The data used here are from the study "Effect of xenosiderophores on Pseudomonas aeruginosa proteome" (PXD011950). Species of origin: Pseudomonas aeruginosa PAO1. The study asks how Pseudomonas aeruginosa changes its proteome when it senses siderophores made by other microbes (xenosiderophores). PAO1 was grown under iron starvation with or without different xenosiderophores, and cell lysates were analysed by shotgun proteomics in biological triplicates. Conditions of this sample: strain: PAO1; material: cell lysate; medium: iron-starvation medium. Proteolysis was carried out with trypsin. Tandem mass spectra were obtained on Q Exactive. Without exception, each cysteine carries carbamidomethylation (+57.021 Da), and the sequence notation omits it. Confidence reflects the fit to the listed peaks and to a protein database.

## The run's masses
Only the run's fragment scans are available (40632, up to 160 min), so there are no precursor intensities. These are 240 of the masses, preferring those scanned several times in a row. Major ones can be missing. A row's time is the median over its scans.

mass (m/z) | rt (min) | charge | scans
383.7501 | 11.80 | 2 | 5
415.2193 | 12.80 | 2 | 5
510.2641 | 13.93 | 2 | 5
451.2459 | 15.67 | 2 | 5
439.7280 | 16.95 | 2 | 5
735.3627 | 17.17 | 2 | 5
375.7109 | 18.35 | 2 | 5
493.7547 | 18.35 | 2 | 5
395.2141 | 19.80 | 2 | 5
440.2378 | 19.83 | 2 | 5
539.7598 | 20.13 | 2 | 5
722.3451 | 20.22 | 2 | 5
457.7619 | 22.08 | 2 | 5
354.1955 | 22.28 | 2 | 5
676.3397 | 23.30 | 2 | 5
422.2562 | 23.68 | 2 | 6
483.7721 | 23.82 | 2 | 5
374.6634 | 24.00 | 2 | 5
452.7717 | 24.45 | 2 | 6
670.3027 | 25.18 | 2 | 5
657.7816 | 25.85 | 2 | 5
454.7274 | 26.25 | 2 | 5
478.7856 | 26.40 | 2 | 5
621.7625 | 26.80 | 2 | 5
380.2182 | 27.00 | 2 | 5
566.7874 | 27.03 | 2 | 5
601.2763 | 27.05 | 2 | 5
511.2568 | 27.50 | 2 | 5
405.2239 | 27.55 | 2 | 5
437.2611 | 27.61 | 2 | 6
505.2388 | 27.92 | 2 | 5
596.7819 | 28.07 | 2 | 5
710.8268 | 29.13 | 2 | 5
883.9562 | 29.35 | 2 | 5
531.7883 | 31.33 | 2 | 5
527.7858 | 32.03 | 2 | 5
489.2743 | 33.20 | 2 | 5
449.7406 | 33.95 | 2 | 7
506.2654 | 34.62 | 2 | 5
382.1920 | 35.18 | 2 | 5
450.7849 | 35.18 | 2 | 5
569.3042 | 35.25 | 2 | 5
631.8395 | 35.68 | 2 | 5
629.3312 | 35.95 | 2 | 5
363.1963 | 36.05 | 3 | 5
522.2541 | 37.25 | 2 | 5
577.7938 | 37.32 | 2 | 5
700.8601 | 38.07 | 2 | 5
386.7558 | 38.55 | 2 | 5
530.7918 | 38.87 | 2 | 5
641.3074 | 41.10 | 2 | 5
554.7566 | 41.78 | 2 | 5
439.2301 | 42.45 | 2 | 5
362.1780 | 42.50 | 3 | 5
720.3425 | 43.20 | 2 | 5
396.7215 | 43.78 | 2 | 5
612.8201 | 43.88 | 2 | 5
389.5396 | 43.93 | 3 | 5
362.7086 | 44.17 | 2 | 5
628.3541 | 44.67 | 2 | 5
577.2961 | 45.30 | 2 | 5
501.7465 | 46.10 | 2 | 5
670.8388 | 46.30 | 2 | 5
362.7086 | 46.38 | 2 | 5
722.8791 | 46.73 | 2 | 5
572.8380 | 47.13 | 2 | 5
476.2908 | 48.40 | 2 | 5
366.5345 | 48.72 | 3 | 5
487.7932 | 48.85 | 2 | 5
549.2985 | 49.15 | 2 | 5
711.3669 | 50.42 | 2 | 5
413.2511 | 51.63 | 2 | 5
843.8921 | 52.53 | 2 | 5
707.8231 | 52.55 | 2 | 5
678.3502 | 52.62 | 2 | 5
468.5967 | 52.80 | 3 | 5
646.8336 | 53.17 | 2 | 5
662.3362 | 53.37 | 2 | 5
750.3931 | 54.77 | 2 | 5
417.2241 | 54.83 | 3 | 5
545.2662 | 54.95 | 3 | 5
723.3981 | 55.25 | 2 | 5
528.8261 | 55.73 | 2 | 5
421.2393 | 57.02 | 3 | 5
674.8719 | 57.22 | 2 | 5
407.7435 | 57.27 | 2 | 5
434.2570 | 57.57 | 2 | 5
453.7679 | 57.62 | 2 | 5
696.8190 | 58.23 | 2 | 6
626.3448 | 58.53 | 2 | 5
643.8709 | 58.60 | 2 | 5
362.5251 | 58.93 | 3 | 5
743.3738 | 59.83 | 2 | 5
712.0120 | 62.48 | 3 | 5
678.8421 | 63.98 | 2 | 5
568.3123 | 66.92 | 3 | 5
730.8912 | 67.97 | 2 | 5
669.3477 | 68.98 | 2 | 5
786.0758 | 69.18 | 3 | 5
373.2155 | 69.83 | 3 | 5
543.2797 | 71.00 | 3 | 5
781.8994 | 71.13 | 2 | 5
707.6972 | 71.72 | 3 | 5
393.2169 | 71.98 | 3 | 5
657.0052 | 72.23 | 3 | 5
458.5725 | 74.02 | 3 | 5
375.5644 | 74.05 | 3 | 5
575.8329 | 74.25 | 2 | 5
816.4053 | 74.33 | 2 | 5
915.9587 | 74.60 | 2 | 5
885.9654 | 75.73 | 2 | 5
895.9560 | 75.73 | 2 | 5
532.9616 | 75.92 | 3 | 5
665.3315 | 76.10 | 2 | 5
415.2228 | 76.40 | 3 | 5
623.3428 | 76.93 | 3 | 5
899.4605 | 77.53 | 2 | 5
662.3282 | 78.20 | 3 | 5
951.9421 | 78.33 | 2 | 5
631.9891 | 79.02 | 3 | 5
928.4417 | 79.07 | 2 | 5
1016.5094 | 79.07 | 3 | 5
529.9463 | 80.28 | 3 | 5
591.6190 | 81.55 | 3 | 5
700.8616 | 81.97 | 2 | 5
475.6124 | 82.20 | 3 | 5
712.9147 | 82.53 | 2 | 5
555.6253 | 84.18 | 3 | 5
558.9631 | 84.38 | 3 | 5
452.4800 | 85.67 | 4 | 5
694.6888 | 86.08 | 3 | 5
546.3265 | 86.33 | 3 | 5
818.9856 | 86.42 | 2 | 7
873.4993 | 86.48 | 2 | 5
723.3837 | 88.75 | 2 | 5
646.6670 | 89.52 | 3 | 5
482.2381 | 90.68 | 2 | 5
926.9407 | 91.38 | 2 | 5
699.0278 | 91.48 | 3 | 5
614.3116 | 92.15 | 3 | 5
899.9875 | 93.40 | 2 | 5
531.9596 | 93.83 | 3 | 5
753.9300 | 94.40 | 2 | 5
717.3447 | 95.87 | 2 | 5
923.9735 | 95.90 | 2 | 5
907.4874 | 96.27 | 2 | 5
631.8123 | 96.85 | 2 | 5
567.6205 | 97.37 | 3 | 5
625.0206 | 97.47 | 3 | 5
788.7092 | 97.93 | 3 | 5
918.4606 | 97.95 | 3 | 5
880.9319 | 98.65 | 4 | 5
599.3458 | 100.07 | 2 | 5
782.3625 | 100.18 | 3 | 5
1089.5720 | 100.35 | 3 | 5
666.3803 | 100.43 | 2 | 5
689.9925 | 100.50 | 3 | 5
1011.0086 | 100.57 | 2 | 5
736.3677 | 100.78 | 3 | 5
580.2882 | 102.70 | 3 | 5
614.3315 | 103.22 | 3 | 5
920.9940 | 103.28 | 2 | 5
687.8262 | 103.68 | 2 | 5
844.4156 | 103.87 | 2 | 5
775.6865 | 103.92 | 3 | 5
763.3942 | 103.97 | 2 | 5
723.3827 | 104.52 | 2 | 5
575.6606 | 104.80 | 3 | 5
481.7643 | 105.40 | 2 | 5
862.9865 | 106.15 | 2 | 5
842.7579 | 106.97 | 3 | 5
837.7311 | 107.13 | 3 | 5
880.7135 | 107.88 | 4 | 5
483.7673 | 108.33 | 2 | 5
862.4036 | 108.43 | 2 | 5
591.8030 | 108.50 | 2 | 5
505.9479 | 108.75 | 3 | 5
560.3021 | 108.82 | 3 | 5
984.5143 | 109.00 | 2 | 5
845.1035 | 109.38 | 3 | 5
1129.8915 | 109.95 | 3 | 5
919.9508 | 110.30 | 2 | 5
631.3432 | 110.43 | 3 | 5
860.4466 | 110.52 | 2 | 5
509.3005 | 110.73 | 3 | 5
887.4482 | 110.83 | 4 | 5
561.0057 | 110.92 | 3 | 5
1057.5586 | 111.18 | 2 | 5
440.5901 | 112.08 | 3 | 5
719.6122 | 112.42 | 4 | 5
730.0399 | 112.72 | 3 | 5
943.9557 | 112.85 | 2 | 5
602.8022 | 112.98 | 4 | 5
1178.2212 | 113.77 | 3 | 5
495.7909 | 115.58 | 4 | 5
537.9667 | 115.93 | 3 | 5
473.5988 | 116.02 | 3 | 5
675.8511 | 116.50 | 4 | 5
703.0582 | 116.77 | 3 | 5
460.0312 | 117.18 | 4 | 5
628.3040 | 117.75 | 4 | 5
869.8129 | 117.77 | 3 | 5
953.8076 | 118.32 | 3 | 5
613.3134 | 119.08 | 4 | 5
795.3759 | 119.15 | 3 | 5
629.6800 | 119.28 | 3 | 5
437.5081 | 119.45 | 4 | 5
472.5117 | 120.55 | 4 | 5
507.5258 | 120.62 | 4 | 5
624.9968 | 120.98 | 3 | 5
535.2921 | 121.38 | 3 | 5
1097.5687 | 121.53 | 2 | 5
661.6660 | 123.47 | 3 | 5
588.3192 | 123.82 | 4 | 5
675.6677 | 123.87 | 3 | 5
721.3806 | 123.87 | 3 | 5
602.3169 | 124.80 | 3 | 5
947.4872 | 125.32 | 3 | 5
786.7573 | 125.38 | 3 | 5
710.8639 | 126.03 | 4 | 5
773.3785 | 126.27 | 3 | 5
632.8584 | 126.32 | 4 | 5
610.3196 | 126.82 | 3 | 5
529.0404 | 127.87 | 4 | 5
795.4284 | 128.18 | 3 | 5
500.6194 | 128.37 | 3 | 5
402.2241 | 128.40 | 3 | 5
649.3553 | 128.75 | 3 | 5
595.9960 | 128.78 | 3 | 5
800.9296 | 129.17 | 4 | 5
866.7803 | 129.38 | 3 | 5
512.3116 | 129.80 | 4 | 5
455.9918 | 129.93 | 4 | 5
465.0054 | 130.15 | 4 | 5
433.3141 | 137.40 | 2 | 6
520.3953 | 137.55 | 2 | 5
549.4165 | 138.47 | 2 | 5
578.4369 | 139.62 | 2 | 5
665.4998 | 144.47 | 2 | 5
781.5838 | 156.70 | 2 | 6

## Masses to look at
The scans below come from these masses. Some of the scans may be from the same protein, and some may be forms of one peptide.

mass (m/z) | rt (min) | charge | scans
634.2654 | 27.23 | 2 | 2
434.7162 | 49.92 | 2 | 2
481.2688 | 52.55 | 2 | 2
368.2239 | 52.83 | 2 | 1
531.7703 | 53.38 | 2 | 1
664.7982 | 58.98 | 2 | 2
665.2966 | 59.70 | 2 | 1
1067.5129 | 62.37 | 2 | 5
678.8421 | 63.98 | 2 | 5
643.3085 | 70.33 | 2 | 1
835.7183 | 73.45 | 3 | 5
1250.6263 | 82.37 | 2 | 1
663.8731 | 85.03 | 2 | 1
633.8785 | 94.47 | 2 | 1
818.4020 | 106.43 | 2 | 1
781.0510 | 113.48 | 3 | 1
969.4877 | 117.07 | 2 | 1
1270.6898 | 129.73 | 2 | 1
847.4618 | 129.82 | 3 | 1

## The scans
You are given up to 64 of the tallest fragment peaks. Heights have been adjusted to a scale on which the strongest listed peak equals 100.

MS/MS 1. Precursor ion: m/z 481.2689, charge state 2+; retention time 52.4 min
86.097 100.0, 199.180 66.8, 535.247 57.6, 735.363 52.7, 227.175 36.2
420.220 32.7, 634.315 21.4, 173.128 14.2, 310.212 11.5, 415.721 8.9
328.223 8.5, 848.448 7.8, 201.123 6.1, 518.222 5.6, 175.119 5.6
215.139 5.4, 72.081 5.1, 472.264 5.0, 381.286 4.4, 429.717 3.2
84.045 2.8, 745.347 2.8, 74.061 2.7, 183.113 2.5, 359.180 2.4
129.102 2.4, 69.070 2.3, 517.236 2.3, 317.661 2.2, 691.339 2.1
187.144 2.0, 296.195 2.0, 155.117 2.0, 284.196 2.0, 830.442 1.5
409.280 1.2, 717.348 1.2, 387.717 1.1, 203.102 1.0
Proposed sequence: ILTVN(deam)GTSR
How sure: 0.99
Source protein: Glycine zipper 2TM domain-containing protein (PA1053, Q9I4S1)
Peak identities:
mz,ion
175.119,y(1)
420.220,y(4)
535.247,y(5)
634.315,y(6)
317.661,y(6)²⁺
735.363,y(7)
848.448,y(8)
227.175,b(2)
328.223,b(3)
517.236,y(5)-H2O
518.222,y(5)-NH3
717.348,y(7)-H2O
359.180,y(7)-H2O²⁺
830.442,y(8)-H2O
415.721,y(8)-H2O²⁺
310.212,b(3)-H2O
409.280,b(4)-H2O
199.180,a(2)
472.264,prec-H2O²⁺
173.128,TV-CO internal
183.113,TV-H2O internal
187.144,LT-CO internal
201.123,TV internal
215.139,LT internal
72.081,imm(V)
74.061,imm(T)
86.097,imm(L/I)

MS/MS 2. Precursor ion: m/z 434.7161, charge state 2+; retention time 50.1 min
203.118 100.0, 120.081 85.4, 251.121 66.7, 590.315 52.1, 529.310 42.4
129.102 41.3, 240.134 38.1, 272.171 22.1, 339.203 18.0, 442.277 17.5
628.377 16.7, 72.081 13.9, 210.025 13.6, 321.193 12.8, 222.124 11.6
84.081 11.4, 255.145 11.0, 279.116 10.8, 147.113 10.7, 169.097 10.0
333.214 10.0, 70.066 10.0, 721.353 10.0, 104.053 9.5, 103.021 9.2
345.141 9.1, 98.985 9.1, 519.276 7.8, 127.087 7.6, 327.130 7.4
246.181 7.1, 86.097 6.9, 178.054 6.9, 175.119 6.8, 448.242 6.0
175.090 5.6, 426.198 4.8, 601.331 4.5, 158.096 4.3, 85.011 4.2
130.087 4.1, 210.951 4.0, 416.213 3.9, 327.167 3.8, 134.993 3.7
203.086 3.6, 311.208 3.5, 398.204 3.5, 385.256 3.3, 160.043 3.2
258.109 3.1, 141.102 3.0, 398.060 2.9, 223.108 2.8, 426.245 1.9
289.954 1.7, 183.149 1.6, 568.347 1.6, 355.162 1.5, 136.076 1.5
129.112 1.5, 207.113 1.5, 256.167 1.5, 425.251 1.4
Proposed sequence: FMAADSVK
How sure: 0.99
Source protein: Sodium/proline symporter (putP, Q9I5F5)
Peak identities:
mz,ion
147.113,y(1)
246.181,y(2)
333.214,y(3)
448.242,y(4)
519.276,y(5)
590.315,y(6)
721.353,y(7)
279.116,b(2)
129.102,y(1)-H2O
130.087,y(1)-NH3
251.121,a(2)
426.198,prec-NH3²⁺
258.109,AAD internal
345.141,AADS internal
72.081,imm(V)
84.081,imm(K-NH3)
104.053,imm(M)
120.081,imm(F)

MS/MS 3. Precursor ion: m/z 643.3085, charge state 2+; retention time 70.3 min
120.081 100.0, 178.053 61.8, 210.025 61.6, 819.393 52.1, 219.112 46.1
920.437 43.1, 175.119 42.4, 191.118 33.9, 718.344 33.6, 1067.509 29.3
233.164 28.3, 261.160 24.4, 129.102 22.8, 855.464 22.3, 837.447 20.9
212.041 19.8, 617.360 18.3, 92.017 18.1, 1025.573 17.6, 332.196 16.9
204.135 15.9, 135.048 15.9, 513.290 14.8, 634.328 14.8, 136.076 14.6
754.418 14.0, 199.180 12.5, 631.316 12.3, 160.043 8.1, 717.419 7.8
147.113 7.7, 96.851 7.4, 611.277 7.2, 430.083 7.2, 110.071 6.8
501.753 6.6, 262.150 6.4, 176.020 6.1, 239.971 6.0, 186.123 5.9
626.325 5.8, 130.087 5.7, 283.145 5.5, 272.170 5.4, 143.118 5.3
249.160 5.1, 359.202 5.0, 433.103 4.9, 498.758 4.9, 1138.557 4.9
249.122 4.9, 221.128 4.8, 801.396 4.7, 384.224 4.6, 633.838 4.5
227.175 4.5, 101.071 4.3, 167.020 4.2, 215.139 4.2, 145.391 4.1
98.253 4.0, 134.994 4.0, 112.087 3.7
Proposed sequence: FAFTTSTNGSPR
How sure: 0.90
Source protein: Na(+)-translocating NADH-quinone reductase subunit A (nqrA, Q9HZK6)
Peak identities:
mz,ion
175.119,y(1)
272.170,y(2)
359.202,y(3)
631.316,y(6)
718.344,y(7)
819.393,y(8)
920.437,y(9)
1067.509,y(10)
1138.557,y(11)
219.112,b(2)
801.396,y(8)-H2O
191.118,a(2)
221.128,FT-CO internal
249.122,FT internal
112.087,imm(R-NH3)
120.081,imm(F)
Further peaks fit a co-eluting peptide: FLAVTHGVSAVGK (2+), giving y(1) 147.113, y(2) 204.135, b(2) 261.160, b(3) 332.196, y(7) 617.360, y(8) 754.418, y(9) 855.464, y(11) 1025.573

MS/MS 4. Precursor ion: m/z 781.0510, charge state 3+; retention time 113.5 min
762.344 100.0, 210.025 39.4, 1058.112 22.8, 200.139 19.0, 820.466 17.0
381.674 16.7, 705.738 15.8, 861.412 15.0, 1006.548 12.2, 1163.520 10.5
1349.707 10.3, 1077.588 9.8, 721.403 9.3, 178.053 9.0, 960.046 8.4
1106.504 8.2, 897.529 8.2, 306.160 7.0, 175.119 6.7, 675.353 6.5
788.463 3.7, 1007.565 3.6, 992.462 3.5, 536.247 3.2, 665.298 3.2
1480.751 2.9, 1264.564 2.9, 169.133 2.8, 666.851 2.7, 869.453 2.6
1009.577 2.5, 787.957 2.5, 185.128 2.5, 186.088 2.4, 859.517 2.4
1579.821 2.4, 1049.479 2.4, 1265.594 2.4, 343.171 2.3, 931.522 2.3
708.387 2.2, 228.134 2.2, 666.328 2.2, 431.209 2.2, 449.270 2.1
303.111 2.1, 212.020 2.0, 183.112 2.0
Proposed sequence: LANATHLVWATGGGMVPETEMR
How sure: 0.99
Source protein: Probable D-serine dehydratase (dsdA, Q9HYN9)
Peak identities:
mz,ion
175.119,y(1)
306.160,y(2)
536.247,y(4)
665.298,y(5)
762.344,y(6)
381.674,y(6)²⁺
861.412,y(7)
431.209,y(7)²⁺
992.462,y(8)
1049.479,y(9)
1106.504,y(10)
1163.520,y(11)
1264.564,y(12)
185.128,b(2)
721.403,b(7)
820.466,b(8)
1006.548,b(9)
1077.588,b(10)
1349.707,b(14)
675.353,b(14)²⁺
1480.751,b(15)
1579.821,b(16)
666.851,b(14)-NH3²⁺
186.088,AN internal
303.111,GGGM internal

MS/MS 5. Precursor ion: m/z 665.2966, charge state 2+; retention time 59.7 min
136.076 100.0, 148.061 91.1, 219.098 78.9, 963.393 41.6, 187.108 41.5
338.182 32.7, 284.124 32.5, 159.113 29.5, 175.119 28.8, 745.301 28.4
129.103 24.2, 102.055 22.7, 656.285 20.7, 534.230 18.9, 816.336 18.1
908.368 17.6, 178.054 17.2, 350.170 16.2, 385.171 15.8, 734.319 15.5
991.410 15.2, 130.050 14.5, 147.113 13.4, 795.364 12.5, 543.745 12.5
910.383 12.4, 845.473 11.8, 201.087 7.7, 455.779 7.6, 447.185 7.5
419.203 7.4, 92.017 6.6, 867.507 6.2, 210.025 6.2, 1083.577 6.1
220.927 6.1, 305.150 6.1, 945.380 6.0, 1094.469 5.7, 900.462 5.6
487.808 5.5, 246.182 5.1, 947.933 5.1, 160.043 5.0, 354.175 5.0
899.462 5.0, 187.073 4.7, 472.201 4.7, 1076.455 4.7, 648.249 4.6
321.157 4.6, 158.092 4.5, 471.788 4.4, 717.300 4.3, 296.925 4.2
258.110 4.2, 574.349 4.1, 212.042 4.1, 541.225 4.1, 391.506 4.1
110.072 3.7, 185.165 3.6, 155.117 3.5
Proposed sequence: RFDDAEQEYR with an M+1 precursor
How sure: 0.99
Source protein: Sodium/proline symporter (putP, Q9I5F5)
Peak identities:
mz,ion
175.119,y(1)
338.182,y(2)
795.364,y(6)
910.383,y(7)
419.203,b(3)
534.230,b(4)
991.410,b(8)
158.092,y(1)-NH3
321.157,y(2)-NH3
447.185,y(7)-NH3²⁺
656.285,prec-NH3²⁺
102.055,imm(E)
136.076,imm(Y)

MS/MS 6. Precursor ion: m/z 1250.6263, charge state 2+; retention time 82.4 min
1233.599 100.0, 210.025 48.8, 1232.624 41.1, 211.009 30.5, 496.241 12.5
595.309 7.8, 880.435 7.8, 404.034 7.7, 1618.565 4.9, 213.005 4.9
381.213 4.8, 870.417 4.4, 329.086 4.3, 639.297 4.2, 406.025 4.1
Proposed sequence: no confident match

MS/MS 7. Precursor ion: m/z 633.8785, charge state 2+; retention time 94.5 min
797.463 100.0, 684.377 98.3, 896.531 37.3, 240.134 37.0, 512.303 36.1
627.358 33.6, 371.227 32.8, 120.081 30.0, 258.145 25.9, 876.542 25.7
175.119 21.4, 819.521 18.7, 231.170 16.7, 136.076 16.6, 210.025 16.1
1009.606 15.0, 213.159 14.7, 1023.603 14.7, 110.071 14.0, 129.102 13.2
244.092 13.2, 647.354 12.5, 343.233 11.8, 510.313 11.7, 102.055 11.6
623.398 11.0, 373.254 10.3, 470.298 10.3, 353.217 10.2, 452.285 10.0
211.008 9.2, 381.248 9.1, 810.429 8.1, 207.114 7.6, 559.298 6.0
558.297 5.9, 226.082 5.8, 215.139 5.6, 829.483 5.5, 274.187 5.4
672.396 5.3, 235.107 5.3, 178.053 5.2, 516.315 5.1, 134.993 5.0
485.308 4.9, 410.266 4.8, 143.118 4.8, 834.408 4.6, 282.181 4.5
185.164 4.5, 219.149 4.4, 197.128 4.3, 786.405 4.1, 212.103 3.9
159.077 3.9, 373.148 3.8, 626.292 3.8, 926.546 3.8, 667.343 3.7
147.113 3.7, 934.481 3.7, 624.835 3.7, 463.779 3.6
Proposed sequence: ASVLVLGPGLGQR
How sure: 0.99
Source protein: Bifunctional NAD(P)H-hydrate repair enzyme (nnrD, Q9HUL5)
Peak identities:
mz,ion
175.119,y(1)
627.358,y(6)
684.377,y(7)
797.463,y(8)
896.531,y(9)
1009.606,y(10)
159.077,b(2)
258.145,b(3)
371.227,b(4)
470.298,b(5)
240.134,b(3)-H2O
353.217,b(4)-H2O
452.285,b(5)-H2O
343.233,a(4)
185.164,VL-CO internal
212.103,GPG internal
213.159,VL internal
Further peaks fit a co-eluting peptide: ENFGPVLHVVR (2+), giving b(2) 244.092, y(2) 274.187, y(3) 373.254, y(4) 510.313, y(5) 623.398, y(7) 819.521, y(8) 876.542, y(9) 1023.603

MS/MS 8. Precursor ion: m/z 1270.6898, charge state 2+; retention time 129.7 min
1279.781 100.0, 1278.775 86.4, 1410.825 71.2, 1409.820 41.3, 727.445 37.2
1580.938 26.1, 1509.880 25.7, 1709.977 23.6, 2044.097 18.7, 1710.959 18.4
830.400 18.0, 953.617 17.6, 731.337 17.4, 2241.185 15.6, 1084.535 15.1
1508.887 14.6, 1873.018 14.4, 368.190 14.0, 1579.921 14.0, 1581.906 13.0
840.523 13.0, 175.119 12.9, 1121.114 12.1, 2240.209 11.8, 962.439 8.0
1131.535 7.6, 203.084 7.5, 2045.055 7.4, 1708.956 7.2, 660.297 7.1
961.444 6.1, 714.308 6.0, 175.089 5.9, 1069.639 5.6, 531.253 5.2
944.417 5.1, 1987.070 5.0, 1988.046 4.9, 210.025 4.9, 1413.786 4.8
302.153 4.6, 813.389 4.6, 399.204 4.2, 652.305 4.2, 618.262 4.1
Proposed sequence: AMVPVGNYEAVMPLDILPTQLLR
How sure: 0.99
Source protein: Na(+)-translocating NADH-quinone reductase subunit A (nqrA, Q9HZK6)
Peak identities:
mz,ion
175.119,y(1)
727.445,y(6)
840.523,y(7)
953.617,y(8)
1278.775,y(11)
1409.820,y(12)
1508.887,y(13)
1579.921,y(14)
1708.956,y(15)
203.084,b(2)
302.153,b(3)
399.204,b(4)
961.444,b(9)
1131.535,b(11)
652.305,b(7)-NH3
944.417,b(9)-NH3
175.089,a(2)
368.190,PVGN internal
531.253,PVGNY internal
660.297,PVGNYE internal
1279.781,y(11) 13C
1509.880,y(13) 13C

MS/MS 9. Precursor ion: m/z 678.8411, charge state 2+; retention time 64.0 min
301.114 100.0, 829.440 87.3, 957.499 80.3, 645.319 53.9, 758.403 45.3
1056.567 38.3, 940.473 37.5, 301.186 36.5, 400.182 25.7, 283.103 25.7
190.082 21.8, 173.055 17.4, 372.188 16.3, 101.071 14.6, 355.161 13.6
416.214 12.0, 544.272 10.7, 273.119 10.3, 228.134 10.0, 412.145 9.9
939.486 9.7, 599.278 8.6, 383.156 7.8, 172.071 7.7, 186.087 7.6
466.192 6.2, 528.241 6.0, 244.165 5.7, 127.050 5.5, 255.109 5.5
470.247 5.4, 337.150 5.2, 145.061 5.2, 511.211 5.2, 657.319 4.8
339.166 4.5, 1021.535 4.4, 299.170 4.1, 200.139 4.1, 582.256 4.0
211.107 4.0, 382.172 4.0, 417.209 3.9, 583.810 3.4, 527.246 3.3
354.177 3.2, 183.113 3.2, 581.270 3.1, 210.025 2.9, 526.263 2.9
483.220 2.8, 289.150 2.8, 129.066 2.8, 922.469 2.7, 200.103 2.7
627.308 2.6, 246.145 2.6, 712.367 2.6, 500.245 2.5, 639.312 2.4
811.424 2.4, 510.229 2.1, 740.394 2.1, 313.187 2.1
Proposed sequence: unknown

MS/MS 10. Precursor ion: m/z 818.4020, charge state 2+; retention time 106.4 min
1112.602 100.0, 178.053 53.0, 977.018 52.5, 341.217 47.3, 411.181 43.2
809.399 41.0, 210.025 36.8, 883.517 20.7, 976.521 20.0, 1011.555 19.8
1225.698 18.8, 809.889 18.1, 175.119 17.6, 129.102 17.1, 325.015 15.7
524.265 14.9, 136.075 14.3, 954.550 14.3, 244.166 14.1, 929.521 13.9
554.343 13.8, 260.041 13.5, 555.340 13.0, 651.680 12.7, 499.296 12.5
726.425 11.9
Proposed sequence: unknown

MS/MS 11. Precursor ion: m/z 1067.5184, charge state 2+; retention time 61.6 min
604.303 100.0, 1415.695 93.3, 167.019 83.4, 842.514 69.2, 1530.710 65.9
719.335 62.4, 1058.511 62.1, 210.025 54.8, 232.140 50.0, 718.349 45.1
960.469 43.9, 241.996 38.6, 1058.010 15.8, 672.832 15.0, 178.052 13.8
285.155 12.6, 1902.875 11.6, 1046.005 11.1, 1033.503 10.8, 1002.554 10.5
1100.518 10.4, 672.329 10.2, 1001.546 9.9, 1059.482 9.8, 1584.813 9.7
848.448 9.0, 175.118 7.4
Proposed sequence: unknown
Part of the spectrum fits: VNAVGYGESRPVADNATAEGR (2+), giving y(1) 175.118, y(2) 232.140, b(3) 285.155, y(6) 604.303, y(7) 718.349, b(10) 1033.503, b(14) 1415.695

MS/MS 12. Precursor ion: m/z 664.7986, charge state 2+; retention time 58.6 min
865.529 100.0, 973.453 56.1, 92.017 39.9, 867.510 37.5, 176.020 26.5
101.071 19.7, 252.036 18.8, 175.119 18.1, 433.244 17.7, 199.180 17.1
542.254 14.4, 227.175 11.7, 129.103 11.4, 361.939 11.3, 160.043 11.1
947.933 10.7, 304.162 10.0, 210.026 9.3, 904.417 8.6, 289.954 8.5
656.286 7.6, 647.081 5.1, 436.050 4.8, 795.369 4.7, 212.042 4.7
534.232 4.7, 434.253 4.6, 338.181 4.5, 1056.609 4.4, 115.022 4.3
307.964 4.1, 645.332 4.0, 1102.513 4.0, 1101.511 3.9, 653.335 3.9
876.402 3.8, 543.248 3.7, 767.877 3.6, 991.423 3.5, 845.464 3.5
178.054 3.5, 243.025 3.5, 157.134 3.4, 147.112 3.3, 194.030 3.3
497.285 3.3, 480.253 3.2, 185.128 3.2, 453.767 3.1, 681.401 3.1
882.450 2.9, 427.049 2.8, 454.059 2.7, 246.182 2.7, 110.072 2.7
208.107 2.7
Proposed sequence: not identified

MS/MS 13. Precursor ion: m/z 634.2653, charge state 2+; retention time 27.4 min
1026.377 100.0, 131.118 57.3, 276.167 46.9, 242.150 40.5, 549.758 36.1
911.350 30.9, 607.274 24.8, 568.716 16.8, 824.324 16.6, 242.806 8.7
Proposed sequence: LQDSGCTDDTR
How sure: 0.99
Source protein: Sigma factor regulator, FemR (femR, Q9I2J3)
Peak identities:
mz,ion
276.167,y(2)
607.274,y(5)
824.324,y(7)
911.350,y(8)
1026.377,y(9)
242.150,b(2)
568.716,y(10)-H2O²⁺

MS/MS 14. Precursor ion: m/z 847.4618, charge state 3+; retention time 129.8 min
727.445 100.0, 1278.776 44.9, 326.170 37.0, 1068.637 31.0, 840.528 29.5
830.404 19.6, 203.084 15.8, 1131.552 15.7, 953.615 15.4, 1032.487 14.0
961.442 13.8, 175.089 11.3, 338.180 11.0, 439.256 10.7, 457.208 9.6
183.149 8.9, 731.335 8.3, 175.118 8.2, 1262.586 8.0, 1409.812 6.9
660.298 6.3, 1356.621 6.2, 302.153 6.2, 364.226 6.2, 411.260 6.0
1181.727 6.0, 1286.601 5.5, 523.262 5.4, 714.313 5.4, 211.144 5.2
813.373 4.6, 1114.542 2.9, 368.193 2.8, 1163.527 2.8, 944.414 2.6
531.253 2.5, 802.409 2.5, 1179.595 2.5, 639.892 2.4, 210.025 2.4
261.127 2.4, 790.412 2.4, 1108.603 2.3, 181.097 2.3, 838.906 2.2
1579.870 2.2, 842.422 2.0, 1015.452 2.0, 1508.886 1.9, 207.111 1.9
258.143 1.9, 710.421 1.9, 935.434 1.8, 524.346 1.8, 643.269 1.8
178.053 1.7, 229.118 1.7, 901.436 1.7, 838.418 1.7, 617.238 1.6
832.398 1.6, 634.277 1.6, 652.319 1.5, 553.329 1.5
The same neutral mass as scan 8, in a different charge state and at about the same time. The peaks in common include scan 8's b(11), y(1), y(6), y(7), y(8), y(11), y(12) and y(13).
Proposed sequence: AMVPVGNYEAVMPLDILPTQLLR
How sure: 0.99
Source protein: Na(+)-translocating NADH-quinone reductase subunit A (nqrA, Q9HZK6)
Peak identities:
mz,ion
175.118,y(1)
727.445,y(6)
364.226,y(6)²⁺
840.528,y(7)
953.615,y(8)
1068.637,y(9)
1181.727,y(10)
1278.776,y(11)
639.892,y(11)²⁺
1409.812,y(12)
1508.886,y(13)
203.084,b(2)
302.153,b(3)
832.398,b(8)
961.442,b(9)
1032.487,b(10)
1131.552,b(11)
1262.586,b(12)
710.421,y(6)-NH3
944.414,b(9)-NH3
1015.452,b(10)-NH3
175.089,a(2)
183.149,PL-CO internal
211.144,PL internal
229.118,LD internal
326.170,PLD internal
368.193,PVGN internal
439.256,PLDI internal
457.208,MPLD internal
531.253,PVGNY internal
553.329,PTQLL internal
660.298,PVGNYE internal

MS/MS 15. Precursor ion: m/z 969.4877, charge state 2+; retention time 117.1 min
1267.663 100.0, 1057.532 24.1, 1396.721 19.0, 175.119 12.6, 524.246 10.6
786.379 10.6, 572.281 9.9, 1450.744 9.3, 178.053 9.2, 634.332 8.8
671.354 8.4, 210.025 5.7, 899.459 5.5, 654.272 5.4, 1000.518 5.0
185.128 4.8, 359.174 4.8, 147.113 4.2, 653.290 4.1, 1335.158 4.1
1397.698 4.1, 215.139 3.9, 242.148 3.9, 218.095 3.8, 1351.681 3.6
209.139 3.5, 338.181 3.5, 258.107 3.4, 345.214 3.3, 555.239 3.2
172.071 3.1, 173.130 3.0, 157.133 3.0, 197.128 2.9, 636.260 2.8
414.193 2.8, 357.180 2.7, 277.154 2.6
Proposed sequence: ELGNQEPLGTLDVSFYR
How sure: 0.99
Source protein: Bifunctional protein PyrR (pyrR, Q9X6W6)
Peak identities:
mz,ion
175.119,y(1)
338.181,y(2)
572.281,y(4)
671.354,y(5)
786.379,y(6)
899.459,y(7)
1000.518,y(8)
1057.532,y(9)
1267.663,y(11)
634.332,y(11)²⁺
1396.721,y(12)
414.193,b(4)
524.246,b(5)-H2O
653.290,b(6)-H2O
654.272,b(6)-NH3
215.139,a(2)
172.071,GN internal
258.107,QE internal

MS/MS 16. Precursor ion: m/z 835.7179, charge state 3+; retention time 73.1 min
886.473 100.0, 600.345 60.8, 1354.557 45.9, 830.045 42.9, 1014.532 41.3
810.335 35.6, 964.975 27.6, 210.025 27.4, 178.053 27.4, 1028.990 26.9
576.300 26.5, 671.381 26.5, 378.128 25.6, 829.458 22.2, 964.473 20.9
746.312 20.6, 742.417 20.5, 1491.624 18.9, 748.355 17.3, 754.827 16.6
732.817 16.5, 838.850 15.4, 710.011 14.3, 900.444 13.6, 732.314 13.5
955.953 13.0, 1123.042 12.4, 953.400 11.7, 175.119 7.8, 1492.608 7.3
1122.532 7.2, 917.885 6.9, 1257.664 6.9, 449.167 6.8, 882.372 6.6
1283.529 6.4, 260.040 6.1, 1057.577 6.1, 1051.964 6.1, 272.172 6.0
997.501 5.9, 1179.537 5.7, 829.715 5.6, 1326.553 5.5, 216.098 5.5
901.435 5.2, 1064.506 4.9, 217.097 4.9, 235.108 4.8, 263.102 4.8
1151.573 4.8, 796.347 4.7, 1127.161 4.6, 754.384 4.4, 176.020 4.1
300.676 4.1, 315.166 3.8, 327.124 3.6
Proposed sequence: FDDAEQEYREAHQGSAAPVTQR
How sure: 0.99
Source protein: Sodium/proline symporter (putP, Q9I5F5)
Peak identities:
mz,ion
175.119,y(1)
600.345,y(5)
300.676,y(5)²⁺
671.381,y(6)
742.417,y(7)
829.458,y(8)
886.473,y(9)
1014.532,y(10)
1151.573,y(11)
576.300,y(11)²⁺
754.384,y(14)²⁺
900.444,y(16)²⁺
964.473,y(17)²⁺
1028.990,y(18)²⁺
1064.506,y(19)²⁺
710.011,y(19)³⁺
748.355,y(20)³⁺
1179.537,y(21)²⁺
263.102,b(2)
378.128,b(3)
449.167,b(4)
1283.529,b(10)
1354.557,b(11)
1491.624,b(12)
746.312,b(12)²⁺
810.335,b(13)²⁺
838.850,b(14)²⁺
882.372,b(15)²⁺
917.885,b(16)²⁺
953.400,b(17)²⁺
997.501,y(10)-NH3
955.953,y(17)-NH3²⁺
235.108,a(2)
1326.553,a(11)
829.715,prec-H2O³⁺
830.045,prec-NH3³⁺
216.098,GSA internal
964.975,y(17)²⁺ 13C

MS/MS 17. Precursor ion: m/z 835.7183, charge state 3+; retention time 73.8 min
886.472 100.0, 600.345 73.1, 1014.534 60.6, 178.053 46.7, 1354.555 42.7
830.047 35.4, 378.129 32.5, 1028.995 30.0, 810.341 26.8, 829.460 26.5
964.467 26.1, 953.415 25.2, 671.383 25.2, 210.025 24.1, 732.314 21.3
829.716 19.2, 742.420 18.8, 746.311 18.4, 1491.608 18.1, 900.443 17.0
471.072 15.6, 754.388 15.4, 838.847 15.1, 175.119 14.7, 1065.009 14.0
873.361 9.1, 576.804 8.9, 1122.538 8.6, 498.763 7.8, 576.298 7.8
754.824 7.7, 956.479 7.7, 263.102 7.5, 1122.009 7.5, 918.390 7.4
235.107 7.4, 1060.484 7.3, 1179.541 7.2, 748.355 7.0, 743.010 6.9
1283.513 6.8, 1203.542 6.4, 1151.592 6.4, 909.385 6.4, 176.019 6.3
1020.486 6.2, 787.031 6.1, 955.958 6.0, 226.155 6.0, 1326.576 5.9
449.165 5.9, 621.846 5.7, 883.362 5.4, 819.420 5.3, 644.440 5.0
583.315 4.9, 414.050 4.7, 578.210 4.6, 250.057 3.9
Same precursor as scan 16. Shared peaks include that scan's y(11), y(11)²⁺, y(14)²⁺, y(16)²⁺, y(17)²⁺, y(18)²⁺, y(20)³⁺ and y(21)²⁺.
Proposed sequence: FDDAEQEYREAHQGSAAPVTQR
How sure: 0.99
Source protein: Sodium/proline symporter (putP, Q9I5F5)
Peak identities:
mz,ion
175.119,y(1)
600.345,y(5)
671.383,y(6)
742.420,y(7)
829.460,y(8)
886.472,y(9)
1014.534,y(10)
1151.592,y(11)
576.298,y(11)²⁺
754.388,y(14)²⁺
900.443,y(16)²⁺
964.467,y(17)²⁺
1028.995,y(18)²⁺
748.355,y(20)³⁺
1179.541,y(21)²⁺
263.102,b(2)
378.129,b(3)
449.165,b(4)
578.210,b(5)
1283.513,b(10)
1354.555,b(11)
1491.608,b(12)
746.311,b(12)²⁺
810.341,b(13)²⁺
838.847,b(14)²⁺
583.315,y(5)-NH3
498.763,y(10)-H2O²⁺
955.958,y(17)-NH3²⁺
1020.486,y(18)-NH3²⁺
873.361,b(15)-H2O²⁺
235.107,a(2)
829.716,prec-H2O³⁺
830.047,prec-NH3³⁺
576.804,y(11)²⁺ 13C

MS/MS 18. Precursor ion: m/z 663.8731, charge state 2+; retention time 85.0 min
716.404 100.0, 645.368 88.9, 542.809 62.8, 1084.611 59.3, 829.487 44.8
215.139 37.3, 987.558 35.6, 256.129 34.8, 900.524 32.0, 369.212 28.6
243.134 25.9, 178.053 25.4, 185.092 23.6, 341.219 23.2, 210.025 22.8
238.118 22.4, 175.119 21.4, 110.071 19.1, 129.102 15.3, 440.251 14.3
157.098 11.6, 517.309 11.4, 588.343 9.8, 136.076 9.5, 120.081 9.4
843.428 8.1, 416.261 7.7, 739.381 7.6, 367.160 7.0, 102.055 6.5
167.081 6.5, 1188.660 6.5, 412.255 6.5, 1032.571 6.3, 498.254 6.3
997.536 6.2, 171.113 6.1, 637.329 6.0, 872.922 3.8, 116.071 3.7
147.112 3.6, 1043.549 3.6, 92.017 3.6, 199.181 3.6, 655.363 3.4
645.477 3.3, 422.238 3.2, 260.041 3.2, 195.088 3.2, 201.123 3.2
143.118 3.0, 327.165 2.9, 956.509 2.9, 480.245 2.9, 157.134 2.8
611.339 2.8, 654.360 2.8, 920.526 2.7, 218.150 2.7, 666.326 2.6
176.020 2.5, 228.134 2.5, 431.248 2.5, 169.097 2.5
Proposed sequence: LEPSALAGATGIAR
How sure: 0.99
Source protein: Probable D-serine dehydratase (dsdA, Q9HYN9)
Peak identities:
mz,ion
175.119,y(1)
416.261,y(4)
517.309,y(5)
588.343,y(6)
645.368,y(7)
716.404,y(8)
829.487,y(9)
900.524,y(10)
987.558,y(11)
1084.611,y(12)
542.809,y(12)²⁺
243.134,b(2)
498.254,b(5)
611.339,b(6)
480.245,b(5)-H2O
215.139,a(2)
655.363,prec-NH3²⁺
143.118,GI-CO internal
157.098,PS-CO internal
167.081,PS-H2O internal
171.113,GI internal
185.092,PS internal
238.118,PSA-H2O internal
256.129,PSA internal
369.212,PSAL internal
440.251,PSALA internal
102.055,imm(E)

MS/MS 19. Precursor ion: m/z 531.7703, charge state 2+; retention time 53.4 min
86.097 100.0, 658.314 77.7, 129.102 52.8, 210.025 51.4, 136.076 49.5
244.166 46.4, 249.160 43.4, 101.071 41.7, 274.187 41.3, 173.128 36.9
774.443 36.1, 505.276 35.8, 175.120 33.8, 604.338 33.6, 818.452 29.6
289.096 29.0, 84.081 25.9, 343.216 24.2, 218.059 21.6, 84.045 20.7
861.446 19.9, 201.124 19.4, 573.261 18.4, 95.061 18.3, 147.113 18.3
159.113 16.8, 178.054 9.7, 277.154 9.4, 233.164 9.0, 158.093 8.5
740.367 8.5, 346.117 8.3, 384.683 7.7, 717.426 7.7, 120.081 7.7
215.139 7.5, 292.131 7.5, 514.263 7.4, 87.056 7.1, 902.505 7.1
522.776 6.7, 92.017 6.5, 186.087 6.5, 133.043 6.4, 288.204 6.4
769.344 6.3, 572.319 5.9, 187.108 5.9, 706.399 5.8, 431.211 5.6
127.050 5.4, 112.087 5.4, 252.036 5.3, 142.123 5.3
Proposed sequence: CGAGLVSAATR
How sure: 0.99
Source protein: Bifunctional NAD(P)H-hydrate repair enzyme (nnrD, Q9HUL5)
Peak identities:
mz,ion
175.120,y(1)
505.276,y(5)
604.338,y(6)
717.426,y(7)
774.443,y(8)
902.505,y(10)
218.059,b(2)
289.096,b(3)
346.117,b(4)
158.093,y(1)-NH3
133.043,a(1)
186.087,GAG internal
86.097,imm(L/I)
112.087,imm(R-NH3)

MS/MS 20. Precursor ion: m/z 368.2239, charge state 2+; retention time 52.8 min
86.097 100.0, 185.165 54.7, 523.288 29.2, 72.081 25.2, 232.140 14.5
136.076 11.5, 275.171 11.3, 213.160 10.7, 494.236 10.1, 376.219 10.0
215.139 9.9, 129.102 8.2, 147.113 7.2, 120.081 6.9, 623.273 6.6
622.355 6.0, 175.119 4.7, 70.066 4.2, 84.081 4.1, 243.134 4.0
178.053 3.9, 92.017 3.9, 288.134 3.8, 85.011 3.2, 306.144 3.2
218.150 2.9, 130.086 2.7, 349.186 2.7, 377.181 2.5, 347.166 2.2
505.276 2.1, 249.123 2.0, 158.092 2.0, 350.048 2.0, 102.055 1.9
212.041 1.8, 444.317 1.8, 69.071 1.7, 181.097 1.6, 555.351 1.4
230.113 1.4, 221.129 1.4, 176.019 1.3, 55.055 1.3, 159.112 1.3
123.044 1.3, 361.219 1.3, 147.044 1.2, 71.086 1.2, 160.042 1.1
Proposed sequence: LVFTGAK
How sure: 0.99
Source protein: Probable cytochrome c1 (PA4429, Q9HVY6)
Peak identities:
mz,ion
147.113,y(1)
218.150,y(2)
275.171,y(3)
376.219,y(4)
523.288,y(5)
622.355,y(6)
213.160,b(2)
129.102,y(1)-H2O
130.086,y(1)-NH3
505.276,y(5)-H2O
185.165,a(2)
221.129,FT-CO internal
230.113,TGA internal
249.123,FT internal
288.134,FTG-H2O internal
306.144,FTG internal
377.181,FTGA internal
72.081,imm(V)
84.081,imm(K-NH3)
86.097,imm(L/I)
120.081,imm(F)

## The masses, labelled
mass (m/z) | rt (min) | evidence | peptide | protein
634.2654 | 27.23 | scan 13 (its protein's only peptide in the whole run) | LQDSGCTDDTR | femR (rests on one peptide)
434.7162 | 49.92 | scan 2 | FMAADSVK | putP
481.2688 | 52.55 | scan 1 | ILTVN(deam)GTSR | Glycine zipper 2TM domain-containing protein (Q9I4S1)
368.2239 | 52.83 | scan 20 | LVFTGAK | Probable cytochrome c1 (Q9HVY6)
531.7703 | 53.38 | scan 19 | CGAGLVSAATR | nnrD
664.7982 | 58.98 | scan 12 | unknown | -
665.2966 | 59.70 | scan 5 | RFDDAEQEYR with an M+1 precursor | putP
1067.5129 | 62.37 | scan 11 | unknown | -
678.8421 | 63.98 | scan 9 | unknown | -
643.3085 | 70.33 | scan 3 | FAFTTSTNGSPR | nqrA
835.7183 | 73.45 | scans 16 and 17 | FDDAEQEYREAHQGSAAPVTQR | putP
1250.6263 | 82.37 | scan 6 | unknown | -
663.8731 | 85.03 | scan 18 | LEPSALAGATGIAR | dsdA
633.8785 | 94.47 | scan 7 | ASVLVLGPGLGQR | nnrD
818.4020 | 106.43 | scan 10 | unknown | -
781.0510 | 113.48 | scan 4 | LANATHLVWATGGGMVPETEMR | dsdA
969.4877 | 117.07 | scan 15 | ELGNQEPLGTLDVSFYR | pyrR
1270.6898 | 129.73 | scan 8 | AMVPVGNYEAVMPLDILPTQLLR | nqrA
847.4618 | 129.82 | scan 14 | AMVPVGNYEAVMPLDILPTQLLR | nqrA

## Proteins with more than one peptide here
- Scans 2, 5, 16 and 17: 3 peptides of Sodium/proline symporter (putP, Q9I5F5). These scans cover residues 258-265 and 484-506 of its 506 residues.
- Scans 3, 8 and 14: 2 peptides of Na(+)-translocating NADH-quinone reductase subunit A (nqrA, Q9HZK6). These scans cover residues 360-394 of its 445 residues.
- Scans 4 and 18: 2 peptides of Probable D-serine dehydratase (dsdA, Q9HYN9). These scans cover residues 384-397 and 416-437 of its 448 residues.
- Scans 7 and 19: 2 peptides of Bifunctional NAD(P)H-hydrate repair enzyme (nnrD, Q9HUL5). These scans cover residues 275-285 and 317-329 of its 502 residues.